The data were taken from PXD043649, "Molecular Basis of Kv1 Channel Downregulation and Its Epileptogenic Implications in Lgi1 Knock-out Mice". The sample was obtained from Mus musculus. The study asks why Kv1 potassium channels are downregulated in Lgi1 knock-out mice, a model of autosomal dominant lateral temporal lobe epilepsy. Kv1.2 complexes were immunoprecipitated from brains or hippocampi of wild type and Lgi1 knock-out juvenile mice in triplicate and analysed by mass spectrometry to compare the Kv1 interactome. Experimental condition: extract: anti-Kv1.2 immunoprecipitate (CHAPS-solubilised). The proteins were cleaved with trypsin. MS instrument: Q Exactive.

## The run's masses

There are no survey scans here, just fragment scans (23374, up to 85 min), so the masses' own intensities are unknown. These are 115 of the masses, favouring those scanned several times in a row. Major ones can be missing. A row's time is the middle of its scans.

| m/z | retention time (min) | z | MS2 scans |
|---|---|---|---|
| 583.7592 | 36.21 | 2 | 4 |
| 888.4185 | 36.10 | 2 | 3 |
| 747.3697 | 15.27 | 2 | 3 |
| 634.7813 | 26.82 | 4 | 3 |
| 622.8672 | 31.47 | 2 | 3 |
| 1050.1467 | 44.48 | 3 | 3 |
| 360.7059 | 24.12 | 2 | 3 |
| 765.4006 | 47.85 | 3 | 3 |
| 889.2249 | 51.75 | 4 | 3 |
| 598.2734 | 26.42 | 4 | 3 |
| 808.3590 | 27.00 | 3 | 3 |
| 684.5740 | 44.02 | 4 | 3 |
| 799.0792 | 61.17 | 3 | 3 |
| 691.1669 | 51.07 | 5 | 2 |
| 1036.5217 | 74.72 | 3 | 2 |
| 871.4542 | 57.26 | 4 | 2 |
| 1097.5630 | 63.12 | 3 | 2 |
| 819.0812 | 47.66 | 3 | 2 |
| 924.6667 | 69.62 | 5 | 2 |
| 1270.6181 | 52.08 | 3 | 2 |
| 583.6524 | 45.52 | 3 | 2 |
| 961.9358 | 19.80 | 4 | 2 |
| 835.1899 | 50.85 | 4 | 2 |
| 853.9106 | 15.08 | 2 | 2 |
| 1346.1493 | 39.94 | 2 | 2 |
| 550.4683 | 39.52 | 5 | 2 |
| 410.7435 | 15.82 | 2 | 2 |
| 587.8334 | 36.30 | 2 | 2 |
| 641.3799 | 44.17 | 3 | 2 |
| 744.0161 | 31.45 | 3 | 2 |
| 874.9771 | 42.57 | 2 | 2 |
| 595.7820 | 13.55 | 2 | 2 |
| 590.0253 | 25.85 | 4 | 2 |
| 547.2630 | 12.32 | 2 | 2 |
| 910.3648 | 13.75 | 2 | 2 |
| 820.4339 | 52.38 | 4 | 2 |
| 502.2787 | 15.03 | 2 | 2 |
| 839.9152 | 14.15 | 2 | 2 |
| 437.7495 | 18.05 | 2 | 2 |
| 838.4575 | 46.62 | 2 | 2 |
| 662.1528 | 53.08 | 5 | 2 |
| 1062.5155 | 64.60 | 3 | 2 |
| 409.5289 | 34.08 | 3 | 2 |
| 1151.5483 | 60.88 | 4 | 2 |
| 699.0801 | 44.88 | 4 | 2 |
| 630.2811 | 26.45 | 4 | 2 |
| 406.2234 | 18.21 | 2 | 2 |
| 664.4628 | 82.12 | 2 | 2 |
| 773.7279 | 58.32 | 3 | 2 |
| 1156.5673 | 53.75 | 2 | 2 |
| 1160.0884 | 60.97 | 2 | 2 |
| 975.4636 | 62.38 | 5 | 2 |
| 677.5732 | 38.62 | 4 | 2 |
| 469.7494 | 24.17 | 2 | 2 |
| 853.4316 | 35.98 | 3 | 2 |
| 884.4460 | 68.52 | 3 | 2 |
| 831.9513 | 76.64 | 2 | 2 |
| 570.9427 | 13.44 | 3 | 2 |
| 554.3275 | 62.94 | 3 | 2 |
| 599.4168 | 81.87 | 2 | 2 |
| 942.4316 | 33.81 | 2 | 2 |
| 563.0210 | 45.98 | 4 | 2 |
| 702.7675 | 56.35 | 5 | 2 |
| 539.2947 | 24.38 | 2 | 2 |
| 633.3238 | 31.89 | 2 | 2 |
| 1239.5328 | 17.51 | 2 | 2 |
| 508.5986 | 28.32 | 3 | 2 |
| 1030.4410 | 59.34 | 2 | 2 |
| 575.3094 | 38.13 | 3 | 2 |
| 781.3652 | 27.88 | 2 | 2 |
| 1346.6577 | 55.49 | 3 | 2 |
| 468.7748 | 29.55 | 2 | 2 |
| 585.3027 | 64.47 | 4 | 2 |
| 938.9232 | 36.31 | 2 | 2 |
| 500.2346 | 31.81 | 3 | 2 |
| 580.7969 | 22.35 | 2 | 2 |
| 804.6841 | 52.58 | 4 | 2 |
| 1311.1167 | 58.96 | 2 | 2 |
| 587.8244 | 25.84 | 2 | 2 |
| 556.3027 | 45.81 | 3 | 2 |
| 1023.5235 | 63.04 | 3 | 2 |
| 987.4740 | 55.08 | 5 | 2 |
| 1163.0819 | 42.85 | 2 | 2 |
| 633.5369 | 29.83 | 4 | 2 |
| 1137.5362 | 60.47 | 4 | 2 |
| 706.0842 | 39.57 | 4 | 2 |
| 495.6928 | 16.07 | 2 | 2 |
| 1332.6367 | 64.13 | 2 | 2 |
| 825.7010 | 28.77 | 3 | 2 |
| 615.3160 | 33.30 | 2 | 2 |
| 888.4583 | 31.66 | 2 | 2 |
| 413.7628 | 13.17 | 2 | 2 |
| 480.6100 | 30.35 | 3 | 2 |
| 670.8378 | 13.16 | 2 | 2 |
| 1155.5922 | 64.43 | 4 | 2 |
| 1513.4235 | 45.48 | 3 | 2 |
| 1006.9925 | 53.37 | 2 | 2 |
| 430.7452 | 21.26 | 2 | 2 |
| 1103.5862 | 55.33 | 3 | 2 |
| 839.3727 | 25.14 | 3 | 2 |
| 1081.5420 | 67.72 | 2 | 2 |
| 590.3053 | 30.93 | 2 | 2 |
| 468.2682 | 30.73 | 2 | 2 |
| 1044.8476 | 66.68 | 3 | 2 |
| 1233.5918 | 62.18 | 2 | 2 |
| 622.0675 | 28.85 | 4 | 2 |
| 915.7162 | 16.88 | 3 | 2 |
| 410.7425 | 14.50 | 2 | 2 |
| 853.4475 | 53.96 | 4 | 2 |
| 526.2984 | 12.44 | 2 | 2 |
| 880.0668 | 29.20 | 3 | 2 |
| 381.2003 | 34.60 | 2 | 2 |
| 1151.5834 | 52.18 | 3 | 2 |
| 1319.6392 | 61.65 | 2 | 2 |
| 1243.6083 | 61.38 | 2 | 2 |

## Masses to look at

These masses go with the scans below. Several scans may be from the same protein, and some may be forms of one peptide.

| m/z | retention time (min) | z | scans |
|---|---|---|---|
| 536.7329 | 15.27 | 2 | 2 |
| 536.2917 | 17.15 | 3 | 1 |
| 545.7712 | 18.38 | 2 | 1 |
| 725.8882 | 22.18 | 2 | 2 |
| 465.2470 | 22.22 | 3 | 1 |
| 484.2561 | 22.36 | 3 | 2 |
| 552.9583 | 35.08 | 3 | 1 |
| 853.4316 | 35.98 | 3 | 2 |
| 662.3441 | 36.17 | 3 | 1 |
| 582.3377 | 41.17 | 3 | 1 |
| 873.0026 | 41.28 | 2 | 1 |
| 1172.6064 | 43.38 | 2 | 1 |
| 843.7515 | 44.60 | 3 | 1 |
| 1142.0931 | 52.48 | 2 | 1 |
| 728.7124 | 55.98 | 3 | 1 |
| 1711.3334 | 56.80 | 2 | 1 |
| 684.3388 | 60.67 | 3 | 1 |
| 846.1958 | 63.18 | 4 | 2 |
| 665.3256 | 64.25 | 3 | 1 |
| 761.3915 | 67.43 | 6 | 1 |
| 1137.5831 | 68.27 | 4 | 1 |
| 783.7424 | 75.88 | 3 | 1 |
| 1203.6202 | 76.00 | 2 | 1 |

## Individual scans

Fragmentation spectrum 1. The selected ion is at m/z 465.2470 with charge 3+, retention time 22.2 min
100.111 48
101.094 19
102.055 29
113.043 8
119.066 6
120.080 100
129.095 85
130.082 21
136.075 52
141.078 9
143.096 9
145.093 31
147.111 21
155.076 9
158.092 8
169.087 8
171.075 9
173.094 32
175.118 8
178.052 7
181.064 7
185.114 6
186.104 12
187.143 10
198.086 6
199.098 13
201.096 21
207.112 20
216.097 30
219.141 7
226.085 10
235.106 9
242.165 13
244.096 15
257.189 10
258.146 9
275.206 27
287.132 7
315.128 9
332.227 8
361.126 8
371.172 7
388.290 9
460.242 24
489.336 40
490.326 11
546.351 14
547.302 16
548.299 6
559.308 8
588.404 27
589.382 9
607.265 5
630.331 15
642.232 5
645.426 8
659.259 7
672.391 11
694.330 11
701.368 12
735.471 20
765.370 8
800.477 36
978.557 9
Ion assignments: 147.111 is y(1), 275.206 is y(2), 388.290 is y(3), 489.336 is y(4), 588.404 is y(5), 735.471 is y(6), 978.557 is y(8), 216.097 is b(2), 287.132 is b(3), 659.259 is b(6), 198.086 is b(2)-H2O, 642.232 is b(6)-NH3, 315.128 is internal NAE, 102.055 is immonium E, 120.080 is immonium F
Leading candidate: TNAENEFVTIKK (near certain)
Protein: Keratin, type II cytoskeletal 1 (KRT1, P04264, Homo sapiens) (or a close relative), a common contaminant

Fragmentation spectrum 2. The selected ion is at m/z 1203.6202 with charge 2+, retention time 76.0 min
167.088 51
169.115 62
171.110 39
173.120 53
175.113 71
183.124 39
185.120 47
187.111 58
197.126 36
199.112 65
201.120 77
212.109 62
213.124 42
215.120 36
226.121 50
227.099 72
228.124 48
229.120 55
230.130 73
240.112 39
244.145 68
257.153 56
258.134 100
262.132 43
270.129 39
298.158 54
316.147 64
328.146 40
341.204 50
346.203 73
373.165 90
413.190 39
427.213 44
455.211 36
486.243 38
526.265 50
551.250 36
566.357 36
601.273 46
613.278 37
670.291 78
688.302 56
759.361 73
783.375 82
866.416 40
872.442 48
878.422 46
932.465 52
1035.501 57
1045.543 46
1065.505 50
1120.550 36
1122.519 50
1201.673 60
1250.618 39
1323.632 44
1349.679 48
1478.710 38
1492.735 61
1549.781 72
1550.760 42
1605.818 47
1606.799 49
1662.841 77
Ion assignments: 346.203 is y(3), 866.416 is y(7), 1065.505 is y(9), 1492.735 is y(13), 1605.818 is y(14), 373.165 is b(3), 486.243 is b(4), 601.273 is b(5), 688.302 is b(6), 670.291 is b(6)-H2O, 783.375 is b(7)-H2O
Leading candidate: [+57.0215]-SLDLDSIIAEVKAQYEDIAQK (long shot)
Protein: Keratin, type II cytoskeletal 1 (KRT1, P04264, Homo sapiens) (or a close relative), a common contaminant, if the peptide is right

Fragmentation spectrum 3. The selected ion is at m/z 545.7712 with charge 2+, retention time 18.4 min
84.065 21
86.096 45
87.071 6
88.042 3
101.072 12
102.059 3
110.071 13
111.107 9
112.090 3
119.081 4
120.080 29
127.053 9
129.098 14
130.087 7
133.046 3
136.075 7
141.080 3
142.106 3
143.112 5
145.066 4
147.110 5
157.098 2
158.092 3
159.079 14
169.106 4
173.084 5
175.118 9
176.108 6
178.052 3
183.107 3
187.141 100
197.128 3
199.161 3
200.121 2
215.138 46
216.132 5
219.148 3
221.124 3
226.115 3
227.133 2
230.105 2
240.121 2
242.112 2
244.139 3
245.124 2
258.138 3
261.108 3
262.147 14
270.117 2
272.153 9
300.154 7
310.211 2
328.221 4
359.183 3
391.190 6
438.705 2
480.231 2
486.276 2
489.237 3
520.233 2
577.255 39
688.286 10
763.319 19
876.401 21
Ion assignments: 175.118 is y(1), 262.147 is y(2), 391.190 is y(3), 520.233 is y(4), 577.255 is y(5), 763.319 is y(6), 876.401 is y(7), 438.705 is y(7)++, 215.138 is b(2), 328.221 is b(3), 158.092 is y(1)-NH3, 244.139 is y(2)-H2O, 245.124 is y(2)-NH3, 197.128 is b(2)-H2O, 310.211 is b(3)-H2O, 187.141 is a(2), 300.154 is internal LE[+57.0215], 86.096 is immonium L/I
Leading candidate: TLLE[+57.0215]GEESR (likely)
Protein: Keratin, type II cytoskeletal 1 (KRT1, P04264, Homo sapiens) (or a close relative), a common contaminant, if the peptide is right

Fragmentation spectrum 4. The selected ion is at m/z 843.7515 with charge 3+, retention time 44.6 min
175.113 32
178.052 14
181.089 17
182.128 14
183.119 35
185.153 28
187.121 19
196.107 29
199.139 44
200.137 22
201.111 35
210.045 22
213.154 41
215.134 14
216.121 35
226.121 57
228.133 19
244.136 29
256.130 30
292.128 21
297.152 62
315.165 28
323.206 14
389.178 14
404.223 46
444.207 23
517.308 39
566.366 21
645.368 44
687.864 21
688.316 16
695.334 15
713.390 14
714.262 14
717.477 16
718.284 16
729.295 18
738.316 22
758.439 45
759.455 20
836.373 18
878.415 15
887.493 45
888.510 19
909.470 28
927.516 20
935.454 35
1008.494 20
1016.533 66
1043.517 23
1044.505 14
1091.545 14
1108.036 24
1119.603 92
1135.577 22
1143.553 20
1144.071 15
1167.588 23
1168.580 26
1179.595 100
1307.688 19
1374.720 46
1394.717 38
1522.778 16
Ion assignments: 404.223 is y(4), 517.308 is y(5), 645.368 is y(6), 758.439 is y(7), 887.493 is y(8), 1016.533 is y(9), 1179.595 is y(10), 1307.688 is y(11), 1394.717 is y(12), 1522.778 is y(13), 1043.517 is y(18)++, 1108.036 is y(19)++, 1143.553 is y(20)++, 315.165 is b(3), 444.207 is b(4), 226.121 is b(2)-H2O, 297.152 is b(3)-H2O
Leading candidate: [+27.9949]-SKAEAESLYQSKYEELQITAGR (likely); alternatively SK[+27.9949]AEAESLYQSKYEELQITAGR (long shot)
Too few site-determining ions to place the modification firmly.
Protein: Keratin, type II cytoskeletal 1 (KRT1, P04264, Homo sapiens) (or a close relative), a common contaminant

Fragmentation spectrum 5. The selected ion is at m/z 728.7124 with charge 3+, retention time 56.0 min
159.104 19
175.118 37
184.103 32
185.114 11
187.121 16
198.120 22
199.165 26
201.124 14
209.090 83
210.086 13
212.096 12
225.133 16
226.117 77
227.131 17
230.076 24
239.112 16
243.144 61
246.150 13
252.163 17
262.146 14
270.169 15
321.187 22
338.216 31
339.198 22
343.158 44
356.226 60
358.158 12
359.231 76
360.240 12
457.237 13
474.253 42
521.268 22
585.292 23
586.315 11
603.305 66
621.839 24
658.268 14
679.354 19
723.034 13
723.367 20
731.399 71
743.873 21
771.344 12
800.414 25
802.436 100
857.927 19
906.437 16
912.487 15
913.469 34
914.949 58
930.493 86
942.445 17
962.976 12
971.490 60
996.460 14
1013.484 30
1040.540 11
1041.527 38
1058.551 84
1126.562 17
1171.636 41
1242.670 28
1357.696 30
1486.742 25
Ion assignments: 175.118 is y(1), 603.305 is y(5), 731.399 is y(6), 802.436 is y(7), 930.493 is y(8), 1058.551 is y(9), 1171.636 is y(10), 586.315 is y(10)++, 1242.670 is y(11), 621.839 is y(11)++, 1357.696 is y(12), 679.354 is y(12)++, 1486.742 is y(13), 743.873 is y(13)++, 800.414 is y(14)++, 857.927 is y(15)++, 914.949 is y(16)++, 971.490 is y(17)++, 243.144 is b(2), 356.226 is b(3), 585.292 is b(5), 942.445 is b(8), 1013.484 is b(9), 1126.562 is b(10), 457.237 is y(4)-NH3, 912.487 is y(8)-H2O, 913.469 is y(8)-NH3, 1040.540 is y(9)-H2O, 1041.527 is y(9)-NH3, 521.268 is y(9)-NH3++, 906.437 is y(16)-NH3++, 962.976 is y(17)-NH3++, 225.133 is b(2)-H2O, 226.117 is b(2)-NH3, 338.216 is b(3)-H2O, 339.198 is b(3)-NH3, 996.460 is b(9)-NH3, 723.034 is precursor-NH3+++, 230.076 is internal ND, 343.158 is internal LND, 358.158 is internal DLE, 723.367 is precursor-NH3+++ M+1
Leading candidate: NKLNDLEDALQQAKEDLAR (near certain)
Protein: Keratin, type II cytoskeletal 1 (KRT1, P04264, Homo sapiens) (or a close relative), a common contaminant

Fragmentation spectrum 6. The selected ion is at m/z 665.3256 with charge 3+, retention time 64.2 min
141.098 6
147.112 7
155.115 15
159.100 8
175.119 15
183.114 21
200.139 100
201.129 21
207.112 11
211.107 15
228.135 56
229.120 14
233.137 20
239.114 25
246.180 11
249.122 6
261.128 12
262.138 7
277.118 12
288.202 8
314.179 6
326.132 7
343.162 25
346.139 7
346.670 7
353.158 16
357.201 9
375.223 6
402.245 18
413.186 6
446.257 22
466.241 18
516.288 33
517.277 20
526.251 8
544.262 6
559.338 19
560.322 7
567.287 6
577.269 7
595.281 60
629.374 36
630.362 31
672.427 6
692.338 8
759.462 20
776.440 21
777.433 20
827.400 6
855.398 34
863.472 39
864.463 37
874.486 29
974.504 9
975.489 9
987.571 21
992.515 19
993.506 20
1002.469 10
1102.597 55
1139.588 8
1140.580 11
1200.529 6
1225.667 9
Ion assignments: 175.119 is y(1), 288.202 is y(2), 402.245 is y(3), 516.288 is y(4), 629.374 is y(5), 776.440 is y(6), 863.472 is y(7), 992.515 is y(8), 1139.588 is y(9), 239.114 is b(2), 353.158 is b(3), 466.241 is b(4), 595.281 is b(5), 692.338 is b(6), 346.670 is b(6)++, 855.398 is b(7), 1002.469 is b(8), 974.504 is y(8)-H2O, 975.489 is y(8)-NH3, 577.269 is b(5)-H2O, 1200.529 is b(10)-H2O, 567.287 is a(5), 827.400 is a(7)
Leading candidate: THNLEPYFESFINNLR (near certain)
Protein: Keratin, type II cytoskeletal 1 (KRT1, P04264, Homo sapiens) (or a close relative), a common contaminant

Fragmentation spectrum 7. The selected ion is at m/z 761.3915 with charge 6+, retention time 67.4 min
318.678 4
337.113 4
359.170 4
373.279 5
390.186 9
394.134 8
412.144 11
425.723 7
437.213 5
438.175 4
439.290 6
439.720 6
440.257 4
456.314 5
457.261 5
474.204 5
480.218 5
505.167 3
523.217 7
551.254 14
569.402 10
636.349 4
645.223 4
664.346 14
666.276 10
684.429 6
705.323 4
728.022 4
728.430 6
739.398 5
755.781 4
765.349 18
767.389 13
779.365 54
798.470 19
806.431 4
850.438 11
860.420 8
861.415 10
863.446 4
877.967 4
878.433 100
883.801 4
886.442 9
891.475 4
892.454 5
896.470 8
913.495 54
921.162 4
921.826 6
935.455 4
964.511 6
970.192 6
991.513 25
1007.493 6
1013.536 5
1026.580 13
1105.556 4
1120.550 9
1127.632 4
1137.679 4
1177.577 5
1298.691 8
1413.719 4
Ion assignments: 373.279 is y(3), 437.213 is b(4), 551.254 is b(5), 779.365 is b(7), 390.186 is b(7)++, 878.433 is b(8), 439.720 is b(8)++, 991.513 is b(9), 1120.550 is b(10), 1177.577 is b(11), 1413.719 is b(25)++, 456.314 is y(4)-CH4SO, 569.402 is y(5)-CH4SO, 684.429 is y(6)-CH4SO, 798.470 is y(7)-CH4SO, 913.495 is y(8)-CH4SO, 1026.580 is y(9)-CH4SO, 1127.632 is y(10)-CH4SO, 1298.691 is y(12)-CH4SO, 860.420 is b(8)-H2O, 850.438 is a(8), 359.170 is internal PNF, 480.218 is internal HNID
Leading candidate: LGEHNIDVLEGNEQFINAAK[+72.0211]IITHPNFNGNTLDNDIM[+15.9949]LIK (long shot)
Protein: Trypsin (P00761, Sus scrofa), a common contaminant, if the peptide is right

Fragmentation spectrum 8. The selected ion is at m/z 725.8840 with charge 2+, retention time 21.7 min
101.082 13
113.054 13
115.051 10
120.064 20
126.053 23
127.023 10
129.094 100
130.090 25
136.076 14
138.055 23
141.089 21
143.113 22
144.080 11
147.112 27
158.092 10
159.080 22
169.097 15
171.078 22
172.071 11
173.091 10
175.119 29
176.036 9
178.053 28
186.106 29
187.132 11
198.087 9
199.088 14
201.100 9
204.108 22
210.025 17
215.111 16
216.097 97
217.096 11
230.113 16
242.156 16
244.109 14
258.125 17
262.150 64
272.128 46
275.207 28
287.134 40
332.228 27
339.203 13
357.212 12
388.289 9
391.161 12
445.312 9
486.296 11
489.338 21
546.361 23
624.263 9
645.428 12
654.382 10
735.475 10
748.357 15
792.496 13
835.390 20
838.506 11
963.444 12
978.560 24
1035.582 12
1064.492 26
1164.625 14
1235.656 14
Relative to scan 1, this peptide measures about 57.03 Da heavier. The peaks in common include that scan's b(2), b(3) and y(1). Shifted by that mass: that scan's y(3) to 445.312, y(4) to 546.361, y(5) to 645.428, y(6) to 792.496, y(8) to 1035.582.
Ion assignments: 147.112 is y(1), 332.228 is y(2), 445.312 is y(3), 546.361 is y(4), 645.428 is y(5), 792.496 is y(6), 1035.582 is y(8), 1164.625 is y(9), 1235.656 is y(10), 216.097 is b(2), 287.134 is b(3), 198.087 is b(2)-H2O, 391.161 is internal NEF
Leading candidate: TNAENEFVTIK[+57.0215]K (toss-up); alternatively TNAE[+57.0215]NEFVTIKK (long shot)
Too few site-determining ions to place the modification firmly.
Protein: Keratin, type II cytoskeletal 1 (KRT1, P04264, Homo sapiens) (or a close relative), a common contaminant, if the peptide is right

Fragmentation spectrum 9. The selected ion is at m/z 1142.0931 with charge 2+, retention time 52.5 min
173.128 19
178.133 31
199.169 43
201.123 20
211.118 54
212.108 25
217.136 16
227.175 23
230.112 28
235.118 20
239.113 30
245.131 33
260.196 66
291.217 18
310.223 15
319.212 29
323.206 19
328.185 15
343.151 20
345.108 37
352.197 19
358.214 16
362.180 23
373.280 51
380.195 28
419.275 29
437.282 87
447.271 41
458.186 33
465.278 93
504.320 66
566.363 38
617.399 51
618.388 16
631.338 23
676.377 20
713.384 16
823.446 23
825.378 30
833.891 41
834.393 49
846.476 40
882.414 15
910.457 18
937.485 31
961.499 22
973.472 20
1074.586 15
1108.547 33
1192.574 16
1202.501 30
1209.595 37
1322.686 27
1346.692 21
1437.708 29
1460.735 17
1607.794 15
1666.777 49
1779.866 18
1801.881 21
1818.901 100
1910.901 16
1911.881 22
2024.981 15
Ion assignments: 260.196 is y(2), 373.280 is y(3), 504.320 is y(4), 617.399 is y(5), 846.476 is y(7), 961.499 is y(8), 1074.586 is y(9), 1346.692 is y(12), 1460.735 is y(13), 1607.794 is y(14), 1818.901 is y(16), 227.175 is b(2), 465.278 is b(4), 676.377 is b(6), 823.446 is b(7), 937.485 is b(8), 1108.547 is b(10), 1209.595 is b(11), 1322.686 is b(12), 1437.708 is b(13), 1666.777 is b(15), 833.891 is b(15)++, 1779.866 is b(16), 1910.901 is b(17), 1801.881 is y(16)-NH3, 447.271 is b(4)-H2O, 1192.574 is b(11)-NH3, 825.378 is b(15)-NH3++, 437.282 is a(4), 211.118 is internal TH-CO, 217.136 is internal IM-CO, 235.118 is internal HP, 239.113 is internal TH, 245.131 is internal IM, 352.197 is internal ITH, 358.214 is internal IML, 458.186 is internal LDND, 834.393 is b(15)++ M+1
Leading candidate: IITHPNFNGNTLDNDIMLIK (near certain)
Protein: Trypsin (P00761, Sus scrofa), a common contaminant

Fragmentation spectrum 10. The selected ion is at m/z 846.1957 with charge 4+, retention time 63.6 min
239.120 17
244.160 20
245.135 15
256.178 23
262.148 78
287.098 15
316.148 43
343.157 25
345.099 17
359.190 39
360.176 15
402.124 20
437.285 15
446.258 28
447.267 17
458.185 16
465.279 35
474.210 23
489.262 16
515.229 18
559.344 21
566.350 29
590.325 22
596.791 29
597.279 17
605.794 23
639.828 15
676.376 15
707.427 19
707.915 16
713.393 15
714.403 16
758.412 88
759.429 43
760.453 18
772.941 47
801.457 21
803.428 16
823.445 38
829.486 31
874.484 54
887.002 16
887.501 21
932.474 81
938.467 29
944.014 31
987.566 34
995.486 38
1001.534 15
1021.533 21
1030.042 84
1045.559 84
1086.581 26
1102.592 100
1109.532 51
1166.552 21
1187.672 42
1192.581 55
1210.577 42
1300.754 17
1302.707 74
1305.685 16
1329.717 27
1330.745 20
Ion assignments: 262.148 is y(2), 590.325 is y(5), 758.412 is y(7), 932.474 is y(9), 1045.559 is y(10), 465.279 is b(4), 676.376 is b(6), 823.445 is b(7), 1021.533 is y(18)-H2O++, 447.267 is b(4)-H2O, 596.791 is b(11)-NH3++, 437.285 is a(4), 343.157 is internal LDN, 458.185 is internal LDND
Leading candidate: IITHPNFNGNTLDNDIMLIK[+72.0211]LSSPATLNSR (toss-up)
Protein: Trypsin (P00761, Sus scrofa), a common contaminant, if the peptide is right

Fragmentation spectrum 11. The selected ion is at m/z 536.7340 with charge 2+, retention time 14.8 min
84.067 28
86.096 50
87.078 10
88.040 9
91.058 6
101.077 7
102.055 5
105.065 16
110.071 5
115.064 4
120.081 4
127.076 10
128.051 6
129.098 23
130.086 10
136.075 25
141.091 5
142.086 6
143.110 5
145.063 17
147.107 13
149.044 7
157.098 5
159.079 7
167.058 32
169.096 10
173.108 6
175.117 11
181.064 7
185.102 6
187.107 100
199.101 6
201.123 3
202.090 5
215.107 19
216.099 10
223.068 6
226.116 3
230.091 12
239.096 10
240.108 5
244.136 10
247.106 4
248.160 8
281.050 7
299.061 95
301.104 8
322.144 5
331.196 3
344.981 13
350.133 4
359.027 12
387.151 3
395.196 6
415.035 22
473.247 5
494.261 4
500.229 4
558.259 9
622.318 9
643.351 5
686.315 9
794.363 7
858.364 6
Ion assignments: 248.160 is y(2), 395.196 is y(3), 558.259 is y(4), 686.315 is y(6), 858.364 is y(7), 387.151 is b(3), 130.086 is y(1)-NH3, 331.196 is y(3)-CH4SO, 494.261 is y(4)-CH4SO, 622.318 is y(6)-CH4SO, 794.363 is y(7)-CH4SO, 88.040 is a(1), 187.107 is a(2), 136.075 is immonium Y
Leading candidate: DVD[+57.0215]GAYM[+15.9949]TK (likely)
Protein: Keratin, type II cytoskeletal 1 (KRT1, P04264, Homo sapiens) (or a close relative), a common contaminant, if the peptide is right

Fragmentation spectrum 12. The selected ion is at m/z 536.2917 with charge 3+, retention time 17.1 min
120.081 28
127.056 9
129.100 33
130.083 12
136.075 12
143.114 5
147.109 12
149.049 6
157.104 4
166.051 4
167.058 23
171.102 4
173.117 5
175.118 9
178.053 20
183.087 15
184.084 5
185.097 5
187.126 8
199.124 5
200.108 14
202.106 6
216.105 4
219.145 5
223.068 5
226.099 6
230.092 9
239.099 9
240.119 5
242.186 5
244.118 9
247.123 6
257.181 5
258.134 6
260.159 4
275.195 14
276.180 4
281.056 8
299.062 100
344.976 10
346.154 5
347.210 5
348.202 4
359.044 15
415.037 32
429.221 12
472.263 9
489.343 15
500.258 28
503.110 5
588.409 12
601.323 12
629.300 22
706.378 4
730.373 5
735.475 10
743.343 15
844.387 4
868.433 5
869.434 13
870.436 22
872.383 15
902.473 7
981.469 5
Relative to scan 1, the neutral mass is about 213.13 Da heavier. Shared peaks include scan 1's y(4), y(5) and y(6). Moved by the same mass: scan 1's b(2) to 429.221 (b(3) here), b(3) to 500.258 (b(4) here), b(6) to 872.383 (b(7) here).
Ion assignments: 489.343 is y(4), 588.409 is y(5), 735.475 is y(6), 429.221 is b(3), 500.258 is b(4), 629.300 is b(5), 743.343 is b(6), 872.383 is b(7), 472.263 is a(4), 844.387 is a(7), 120.081 is immonium F
Leading candidate: [+57.0215]-RTNAENEFVTIKK (likely)
Protein: Keratin, type II cytoskeletal 1 (KRT1, P04264, Homo sapiens) (or a close relative), a common contaminant, if the peptide is right

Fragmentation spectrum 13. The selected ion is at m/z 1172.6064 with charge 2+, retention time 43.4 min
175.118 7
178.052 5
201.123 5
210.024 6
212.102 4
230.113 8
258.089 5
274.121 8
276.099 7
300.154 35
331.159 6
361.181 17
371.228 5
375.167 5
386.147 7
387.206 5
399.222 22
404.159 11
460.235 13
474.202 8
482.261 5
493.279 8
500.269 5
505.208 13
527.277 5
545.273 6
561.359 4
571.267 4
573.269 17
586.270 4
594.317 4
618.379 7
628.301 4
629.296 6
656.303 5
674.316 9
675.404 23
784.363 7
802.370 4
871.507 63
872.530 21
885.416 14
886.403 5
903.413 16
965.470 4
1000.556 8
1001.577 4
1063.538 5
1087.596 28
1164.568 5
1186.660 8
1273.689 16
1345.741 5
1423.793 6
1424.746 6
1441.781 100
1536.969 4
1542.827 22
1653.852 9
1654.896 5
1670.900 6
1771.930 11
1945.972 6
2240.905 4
Ion assignments: nothing assigned
Leading candidate: no peptide assigned

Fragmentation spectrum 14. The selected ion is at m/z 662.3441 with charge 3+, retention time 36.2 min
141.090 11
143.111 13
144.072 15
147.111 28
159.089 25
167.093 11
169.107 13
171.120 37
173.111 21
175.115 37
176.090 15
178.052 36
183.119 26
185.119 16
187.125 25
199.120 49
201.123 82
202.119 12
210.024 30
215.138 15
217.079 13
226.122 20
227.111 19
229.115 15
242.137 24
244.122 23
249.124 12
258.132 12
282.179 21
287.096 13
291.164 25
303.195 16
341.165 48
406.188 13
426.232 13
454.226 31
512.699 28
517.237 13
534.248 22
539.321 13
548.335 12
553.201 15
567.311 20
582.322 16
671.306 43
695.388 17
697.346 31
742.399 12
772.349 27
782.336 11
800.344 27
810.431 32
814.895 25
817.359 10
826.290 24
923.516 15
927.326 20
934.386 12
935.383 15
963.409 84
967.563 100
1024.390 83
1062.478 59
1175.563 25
Ion assignments: 147.111 is y(1), 291.164 is y(3), 406.188 is y(4), 534.248 is y(5), 671.306 is y(6), 800.344 is y(7), 963.409 is y(8), 1062.478 is y(9), 1175.563 is y(10), 814.895 is y(14)++, 229.115 is b(2), 697.346 is b(6), 810.431 is b(7), 923.516 is b(8), 782.336 is y(7)-H2O, 201.123 is a(2), 454.226 is internal PENL, 567.311 is internal PENLL
Leading candidate: DIKPENLLVYEHQDGSK (very likely)
Protein: Serine/threonine-protein kinase DCLK1 (Dclk1, Q9JLM8)

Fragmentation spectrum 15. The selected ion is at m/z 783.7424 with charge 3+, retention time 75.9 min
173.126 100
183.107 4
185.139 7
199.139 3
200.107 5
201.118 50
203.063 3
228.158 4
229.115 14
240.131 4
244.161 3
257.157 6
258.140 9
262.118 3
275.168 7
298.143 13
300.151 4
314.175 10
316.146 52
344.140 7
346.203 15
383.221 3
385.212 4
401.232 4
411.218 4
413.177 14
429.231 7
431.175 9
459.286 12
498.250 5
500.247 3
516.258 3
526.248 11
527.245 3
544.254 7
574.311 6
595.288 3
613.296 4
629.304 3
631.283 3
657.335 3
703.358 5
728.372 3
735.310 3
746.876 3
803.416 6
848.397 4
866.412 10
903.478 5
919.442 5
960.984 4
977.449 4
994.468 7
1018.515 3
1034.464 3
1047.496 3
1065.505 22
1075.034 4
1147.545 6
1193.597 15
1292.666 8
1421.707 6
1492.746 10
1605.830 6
Ion assignments: 275.168 is y(2), 346.203 is y(3), 459.286 is y(4), 574.311 is y(5), 703.358 is y(6), 866.412 is y(7), 994.468 is y(8), 1065.505 is y(9), 1193.597 is y(10), 1292.666 is y(11), 1421.707 is y(12), 1492.746 is y(13), 746.876 is y(13)++, 1605.830 is y(14), 803.416 is y(14)++, 903.478 is y(16)++, 960.984 is y(17)++, 1075.034 is y(19)++, 201.118 is b(2), 316.146 is b(3), 429.231 is b(4), 544.254 is b(5), 631.283 is b(6), 257.157 is y(2)-H2O, 258.140 is y(2)-NH3, 848.397 is y(7)-H2O, 977.449 is y(8)-NH3, 1047.496 is y(9)-H2O, 183.107 is b(2)-H2O, 411.218 is b(4)-H2O, 526.248 is b(5)-H2O, 173.126 is a(2), 401.232 is a(4), 516.258 is a(5), 203.063 is internal DS, 229.115 is internal LD, 300.151 is internal AEV, 344.140 is internal DLD
Leading candidate: SLDLDSIIAEVKAQYEDIAQK (near certain)
Protein: Keratin, type II cytoskeletal 1 (KRT1, P04264, Homo sapiens) (or a close relative), a common contaminant

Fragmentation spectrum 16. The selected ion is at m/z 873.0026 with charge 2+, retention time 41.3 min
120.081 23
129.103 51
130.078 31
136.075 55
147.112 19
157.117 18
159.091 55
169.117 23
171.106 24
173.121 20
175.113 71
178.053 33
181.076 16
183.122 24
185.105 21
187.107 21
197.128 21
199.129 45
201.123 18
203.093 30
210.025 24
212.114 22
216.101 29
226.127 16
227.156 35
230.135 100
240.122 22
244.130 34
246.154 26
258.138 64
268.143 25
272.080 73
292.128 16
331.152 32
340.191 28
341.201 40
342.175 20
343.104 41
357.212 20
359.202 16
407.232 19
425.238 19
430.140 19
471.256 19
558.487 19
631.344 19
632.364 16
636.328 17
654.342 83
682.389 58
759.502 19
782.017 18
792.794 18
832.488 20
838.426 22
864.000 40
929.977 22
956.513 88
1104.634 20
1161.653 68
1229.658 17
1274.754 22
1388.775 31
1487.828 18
Ion assignments: 246.154 is y(2), 632.364 is y(6), 832.488 is y(8), 1104.634 is y(11), 1161.653 is y(12), 1274.754 is y(13), 1388.775 is y(14), 1487.828 is y(15), 357.212 is b(3), 471.256 is b(4), 864.000 is precursor-H2O++
Leading candidate: [+57.0215]-SLVNLGGSKSISISVAR (long shot)
Protein: Keratin, type II cytoskeletal 1 (KRT1, P04264, Homo sapiens) (or a close relative), a common contaminant, if the peptide is right

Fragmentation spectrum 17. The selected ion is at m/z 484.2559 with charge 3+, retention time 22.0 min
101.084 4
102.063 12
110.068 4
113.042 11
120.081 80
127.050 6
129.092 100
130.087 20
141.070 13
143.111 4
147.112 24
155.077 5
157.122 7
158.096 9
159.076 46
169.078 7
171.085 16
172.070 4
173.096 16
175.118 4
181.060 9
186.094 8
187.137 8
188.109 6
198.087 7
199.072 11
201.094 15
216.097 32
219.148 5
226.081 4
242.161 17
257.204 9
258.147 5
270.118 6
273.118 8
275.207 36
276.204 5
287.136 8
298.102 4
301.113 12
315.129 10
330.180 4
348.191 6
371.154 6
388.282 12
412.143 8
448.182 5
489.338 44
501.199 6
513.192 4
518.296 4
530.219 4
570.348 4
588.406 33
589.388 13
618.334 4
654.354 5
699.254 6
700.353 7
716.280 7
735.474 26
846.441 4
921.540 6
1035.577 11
Relative to scan 1, the neutral mass is about 57.03 Da heavier. Shared peaks include that scan's b(2), b(3), y(1), y(2), y(4), y(5) and y(6). Moved by the same mass: scan 1's b(6) to 716.280, y(8) to 1035.577.
Ion assignments: 147.112 is y(1), 275.207 is y(2), 489.338 is y(4), 588.406 is y(5), 735.474 is y(6), 921.540 is y(7), 1035.577 is y(8), 518.296 is y(8)++, 618.334 is y(10)++, 216.097 is b(2), 287.136 is b(3), 530.219 is b(5), 716.280 is b(6), 130.087 is y(1)-NH3, 198.087 is b(2)-H2O, 199.072 is b(2)-NH3, 513.192 is b(5)-NH3, 699.254 is b(6)-NH3, 273.118 is internal NE[+57.0215]-CO, 301.113 is internal NE[+57.0215], 315.129 is internal NAE, 330.180 is internal FVT-H2O, 348.191 is internal FVT, 448.182 is internal NE[+57.0215]F, 120.081 is immonium F
Leading candidate: TNAENE[+57.0215]FVTIKK (very likely)
Protein: Keratin, type II cytoskeletal 1 (KRT1, P04264, Homo sapiens) (or a close relative), a common contaminant

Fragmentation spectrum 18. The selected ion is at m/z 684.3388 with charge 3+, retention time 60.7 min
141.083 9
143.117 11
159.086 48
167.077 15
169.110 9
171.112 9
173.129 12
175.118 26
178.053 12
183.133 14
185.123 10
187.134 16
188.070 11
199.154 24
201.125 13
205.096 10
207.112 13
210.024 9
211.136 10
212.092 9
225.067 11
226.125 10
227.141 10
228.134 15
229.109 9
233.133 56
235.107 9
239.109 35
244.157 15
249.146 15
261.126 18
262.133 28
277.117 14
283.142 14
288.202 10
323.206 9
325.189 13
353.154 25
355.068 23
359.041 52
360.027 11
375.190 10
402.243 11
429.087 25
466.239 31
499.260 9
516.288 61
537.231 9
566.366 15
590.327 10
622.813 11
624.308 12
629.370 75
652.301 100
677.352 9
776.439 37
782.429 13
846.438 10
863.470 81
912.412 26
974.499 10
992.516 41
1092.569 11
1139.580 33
Compared with scan 6, this peptide measures about 57.04 Da heavier. Recurring here: that scan's y(2), y(3), y(4), y(5), y(6), y(7), y(8) and y(9).
Ion assignments: 175.118 is y(1), 288.202 is y(2), 402.243 is y(3), 516.288 is y(4), 629.370 is y(5), 776.439 is y(6), 863.470 is y(7), 992.516 is y(8), 1139.580 is y(9), 353.154 is b(3), 466.239 is b(4), 652.301 is b(5), 912.412 is b(7), 499.260 is y(4)-NH3, 846.438 is y(7)-NH3, 974.499 is y(8)-H2O, 624.308 is a(5), 207.112 is internal SF-CO, 228.134 is internal NL, 235.107 is internal SF, 277.117 is internal FE, 537.231 is internal PYFE
Leading candidate: THNLE[+57.0215]PYFESFINNLR (likely)
Protein: Keratin, type II cytoskeletal 1 (KRT1, P04264, Homo sapiens) (or a close relative), a common contaminant, if the peptide is right

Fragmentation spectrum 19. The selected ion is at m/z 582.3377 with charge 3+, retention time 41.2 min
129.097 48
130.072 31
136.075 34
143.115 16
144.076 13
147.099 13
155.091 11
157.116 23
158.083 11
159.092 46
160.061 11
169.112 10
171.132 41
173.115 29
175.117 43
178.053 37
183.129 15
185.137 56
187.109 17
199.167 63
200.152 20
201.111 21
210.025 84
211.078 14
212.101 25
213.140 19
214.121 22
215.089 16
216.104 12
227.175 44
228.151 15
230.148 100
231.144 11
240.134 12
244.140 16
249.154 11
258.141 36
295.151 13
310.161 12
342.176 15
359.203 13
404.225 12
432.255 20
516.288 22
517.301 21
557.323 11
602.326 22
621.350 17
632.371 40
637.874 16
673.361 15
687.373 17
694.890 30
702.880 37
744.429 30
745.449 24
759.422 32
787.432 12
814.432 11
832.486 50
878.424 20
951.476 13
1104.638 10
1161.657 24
Ion assignments: 175.117 is y(1), 173.115 is y(3)++, 432.255 is y(4), 632.371 is y(6), 745.449 is y(7), 832.486 is y(8), 1104.638 is y(11), 1161.657 is y(12), 637.874 is y(13)++, 694.890 is y(14)++, 744.429 is y(15)++, 240.134 is b(2)-H2O, 230.148 is a(2), 342.176 is internal NLGG
Leading candidate: [+57.0215]-SLVNLGGSKSISISVAR (likely)
Protein: Keratin, type II cytoskeletal 1 (KRT1, P04264, Homo sapiens) (or a close relative), a common contaminant, if the peptide is right

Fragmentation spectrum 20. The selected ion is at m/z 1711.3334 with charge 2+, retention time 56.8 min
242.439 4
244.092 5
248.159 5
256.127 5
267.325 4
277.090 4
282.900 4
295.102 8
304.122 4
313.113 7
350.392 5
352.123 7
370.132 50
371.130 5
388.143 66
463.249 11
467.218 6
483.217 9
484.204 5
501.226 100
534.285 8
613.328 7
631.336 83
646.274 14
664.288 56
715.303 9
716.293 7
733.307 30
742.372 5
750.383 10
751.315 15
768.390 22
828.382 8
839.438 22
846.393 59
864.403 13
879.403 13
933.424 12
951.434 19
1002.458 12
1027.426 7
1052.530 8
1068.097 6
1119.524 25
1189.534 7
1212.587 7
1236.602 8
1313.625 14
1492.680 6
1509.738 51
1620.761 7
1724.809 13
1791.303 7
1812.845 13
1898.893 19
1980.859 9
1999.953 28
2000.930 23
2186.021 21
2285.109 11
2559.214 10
Ion assignments: 248.159 is y(2), 463.249 is y(4), 534.285 is y(5), 631.336 is y(6), 768.390 is y(7), 839.438 is y(8), 1052.530 is y(10), 1212.587 is y(11), 1313.625 is y(12), 1509.738 is y(14), 1724.809 is y(16), 1898.893 is y(18), 1999.953 is y(19), 2186.021 is y(21), 2285.109 is y(22), 244.092 is b(2), 388.143 is b(4), 501.226 is b(5), 664.288 is b(6), 751.315 is b(7), 864.403 is b(8), 951.434 is b(9), 1236.602 is b(12), 613.328 is y(6)-H2O, 750.383 is y(7)-H2O, 1620.761 is y(15)-NH3, 313.113 is b(3)-H2O, 370.132 is b(4)-H2O, 483.217 is b(5)-H2O, 484.204 is b(5)-NH3, 646.274 is b(6)-H2O, 733.307 is b(7)-H2O, 846.393 is b(8)-H2O, 933.424 is b(9)-H2O, 1119.524 is b(11)-H2O
Leading candidate: [+27.9949]-QSSGLYSLSSVVSVTSSSQPVTC[+57.0215]NVAHPATNTK (very likely)

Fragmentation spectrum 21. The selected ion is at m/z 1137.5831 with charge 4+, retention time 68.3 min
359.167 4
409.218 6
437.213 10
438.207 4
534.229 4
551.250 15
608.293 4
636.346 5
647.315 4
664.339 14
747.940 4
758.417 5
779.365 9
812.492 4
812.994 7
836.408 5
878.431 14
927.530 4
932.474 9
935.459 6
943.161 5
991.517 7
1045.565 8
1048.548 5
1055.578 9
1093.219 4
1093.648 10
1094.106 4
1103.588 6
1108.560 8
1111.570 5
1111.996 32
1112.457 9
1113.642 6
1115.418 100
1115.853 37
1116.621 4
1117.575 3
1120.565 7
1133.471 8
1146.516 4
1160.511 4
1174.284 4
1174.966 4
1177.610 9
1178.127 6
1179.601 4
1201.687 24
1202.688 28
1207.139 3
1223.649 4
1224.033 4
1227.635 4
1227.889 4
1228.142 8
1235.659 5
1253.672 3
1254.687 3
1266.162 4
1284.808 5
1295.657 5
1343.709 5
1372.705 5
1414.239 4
Ion assignments: nothing assigned
Leading candidate: unknown

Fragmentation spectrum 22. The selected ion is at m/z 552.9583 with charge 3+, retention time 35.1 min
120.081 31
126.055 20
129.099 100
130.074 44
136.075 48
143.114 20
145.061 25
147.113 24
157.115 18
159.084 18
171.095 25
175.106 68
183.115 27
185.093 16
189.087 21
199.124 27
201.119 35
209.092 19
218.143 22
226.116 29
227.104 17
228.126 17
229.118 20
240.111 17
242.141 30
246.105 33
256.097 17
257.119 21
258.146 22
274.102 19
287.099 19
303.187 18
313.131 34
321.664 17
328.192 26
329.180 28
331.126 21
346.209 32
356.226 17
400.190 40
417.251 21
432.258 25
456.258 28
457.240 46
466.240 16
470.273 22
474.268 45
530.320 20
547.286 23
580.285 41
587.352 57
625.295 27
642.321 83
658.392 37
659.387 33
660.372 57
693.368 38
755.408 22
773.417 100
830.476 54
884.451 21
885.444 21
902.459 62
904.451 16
Ion assignments: 147.113 is y(1), 346.209 is y(3), 474.268 is y(4), 587.352 is y(5), 658.392 is y(6), 773.417 is y(7), 902.459 is y(8), 356.226 is b(3), 470.273 is b(4), 642.321 is b(5), 321.664 is b(5)++, 755.408 is b(6), 884.451 is b(7), 329.180 is y(3)-NH3, 456.258 is y(4)-H2O, 457.240 is y(4)-NH3, 226.116 is b(2)-NH3, 625.295 is b(5)-NH3, 547.286 is precursor-NH3+++
Leading candidate: NKLND[+57.0215]LEDALQQAK (very likely)
Protein: Keratin, type II cytoskeletal 1 (KRT1, P04264, Homo sapiens) (or a close relative), a common contaminant

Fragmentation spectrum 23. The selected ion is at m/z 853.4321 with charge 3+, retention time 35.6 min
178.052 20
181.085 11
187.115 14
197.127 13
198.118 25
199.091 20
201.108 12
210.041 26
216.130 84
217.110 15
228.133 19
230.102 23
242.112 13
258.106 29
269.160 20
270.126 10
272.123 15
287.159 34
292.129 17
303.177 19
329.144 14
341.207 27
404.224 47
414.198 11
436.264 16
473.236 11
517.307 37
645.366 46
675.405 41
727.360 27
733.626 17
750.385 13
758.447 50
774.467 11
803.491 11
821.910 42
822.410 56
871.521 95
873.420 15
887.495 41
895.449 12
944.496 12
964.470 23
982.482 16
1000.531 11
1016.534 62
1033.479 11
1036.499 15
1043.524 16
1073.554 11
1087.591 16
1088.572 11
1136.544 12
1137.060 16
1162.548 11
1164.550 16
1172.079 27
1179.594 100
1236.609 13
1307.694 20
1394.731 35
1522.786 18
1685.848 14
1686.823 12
Ion assignments: 303.177 is y(3), 404.224 is y(4), 517.307 is y(5), 645.366 is y(6), 758.447 is y(7), 887.495 is y(8), 1016.534 is y(9), 1179.594 is y(10), 1307.694 is y(11), 1394.731 is y(12), 1522.786 is y(13), 1685.848 is y(14), 1043.524 is y(18)++, 1136.544 is y(19)++, 1172.079 is y(20)++, 216.130 is b(2), 473.236 is b(4), 873.420 is b(8), 1036.499 is b(9), 1164.550 is b(10), 269.160 is b(3)-H2O, 258.106 is internal AE[+57.0215], 292.129 is internal YQ, 329.144 is internal AE[+57.0215]A
Leading candidate: SKAE[+57.0215]AESLYQSKYEELQITAGR (very likely)
Protein: Keratin, type II cytoskeletal 1 (KRT1, P04264, Homo sapiens) (or a close relative), a common contaminant

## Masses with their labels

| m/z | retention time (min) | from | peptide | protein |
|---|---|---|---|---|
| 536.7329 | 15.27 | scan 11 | DVD[+57.0215]GAYM[+15.9949]TK (uncertain) | KRT1 of Homo sapiens (or a close relative), a contaminant, if the peptide is right |
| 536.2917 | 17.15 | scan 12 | [+57.0215]-RTNAENEFVTIKK (uncertain) | KRT1 of Homo sapiens (or a close relative), a contaminant, if the peptide is right |
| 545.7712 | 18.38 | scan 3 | TLLE[+57.0215]GEESR (uncertain) | KRT1 of Homo sapiens (or a close relative), a contaminant, if the peptide is right |
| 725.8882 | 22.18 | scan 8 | TNAENEFVTIK[+57.0215]K (uncertain) | KRT1 of Homo sapiens (or a close relative), a contaminant, if the peptide is right |
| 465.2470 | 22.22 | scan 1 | TNAENEFVTIKK | KRT1 of Homo sapiens (or a close relative), a contaminant |
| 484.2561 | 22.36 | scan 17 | TNAENE[+57.0215]FVTIKK | KRT1 of Homo sapiens (or a close relative), a contaminant |
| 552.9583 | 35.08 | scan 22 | NKLND[+57.0215]LEDALQQAK | KRT1 of Homo sapiens (or a close relative), a contaminant |
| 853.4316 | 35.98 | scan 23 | SKAE[+57.0215]AESLYQSKYEELQITAGR | KRT1 of Homo sapiens (or a close relative), a contaminant |
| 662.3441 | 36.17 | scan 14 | DIKPENLLVYEHQDGSK | Dclk1 |
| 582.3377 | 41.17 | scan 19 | [+57.0215]-SLVNLGGSKSISISVAR (uncertain) | KRT1 of Homo sapiens (or a close relative), a contaminant, if the peptide is right |
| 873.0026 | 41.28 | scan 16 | [+57.0215]-SLVNLGGSKSISISVAR (only a guess) | KRT1 of Homo sapiens (or a close relative), a contaminant, if the peptide is right |
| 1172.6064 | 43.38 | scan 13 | unknown | - |
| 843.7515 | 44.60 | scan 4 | [+27.9949]-SKAEAESLYQSKYEELQITAGR (site uncertain) | KRT1 of Homo sapiens (or a close relative), a contaminant |
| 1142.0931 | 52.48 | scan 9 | IITHPNFNGNTLDNDIMLIK | Trypsin (P00761) of Sus scrofa, a contaminant |
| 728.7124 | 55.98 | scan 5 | NKLNDLEDALQQAKEDLAR | KRT1 of Homo sapiens (or a close relative), a contaminant |
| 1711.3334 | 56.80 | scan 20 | [+27.9949]-QSSGLYSLSSVVSVTSSSQPVTC[+57.0215]NVAHPATNTK | - |
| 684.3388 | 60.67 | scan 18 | THNLE[+57.0215]PYFESFINNLR (uncertain) | KRT1 of Homo sapiens (or a close relative), a contaminant, if the peptide is right |
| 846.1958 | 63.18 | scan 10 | IITHPNFNGNTLDNDIMLIK[+72.0211]LSSPATLNSR (only a guess) | Trypsin (P00761) of Sus scrofa, a contaminant, if the peptide is right |
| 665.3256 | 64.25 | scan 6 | THNLEPYFESFINNLR | KRT1 of Homo sapiens (or a close relative), a contaminant |
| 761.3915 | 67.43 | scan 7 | LGEHNIDVLEGNEQFINAAK[+72.0211]IITHPNFNGNTLDNDIM[+15.9949]LIK (only a guess) | Trypsin (P00761) of Sus scrofa, a contaminant, if the peptide is right |
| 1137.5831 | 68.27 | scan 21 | unknown | - |
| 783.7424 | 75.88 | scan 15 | SLDLDSIIAEVKAQYEDIAQK | KRT1 of Homo sapiens (or a close relative), a contaminant |
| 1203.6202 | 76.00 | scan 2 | [+57.0215]-SLDLDSIIAEVKAQYEDIAQK (only a guess) | KRT1 of Homo sapiens (or a close relative), a contaminant, if the peptide is right |

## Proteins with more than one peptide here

- Scans 1, 4, 5, 6, 15, 17, 22 and 23: 6 peptides of Keratin, type II cytoskeletal 1 (KRT1, P04264, Homo sapiens), a common contaminant. These scans cover residues 224-239, 278-289, 344-386 and 442-460 of its 644 residues. Scans 2, 3, 8, 11, 12, 16, 18 and 19 may belong here too.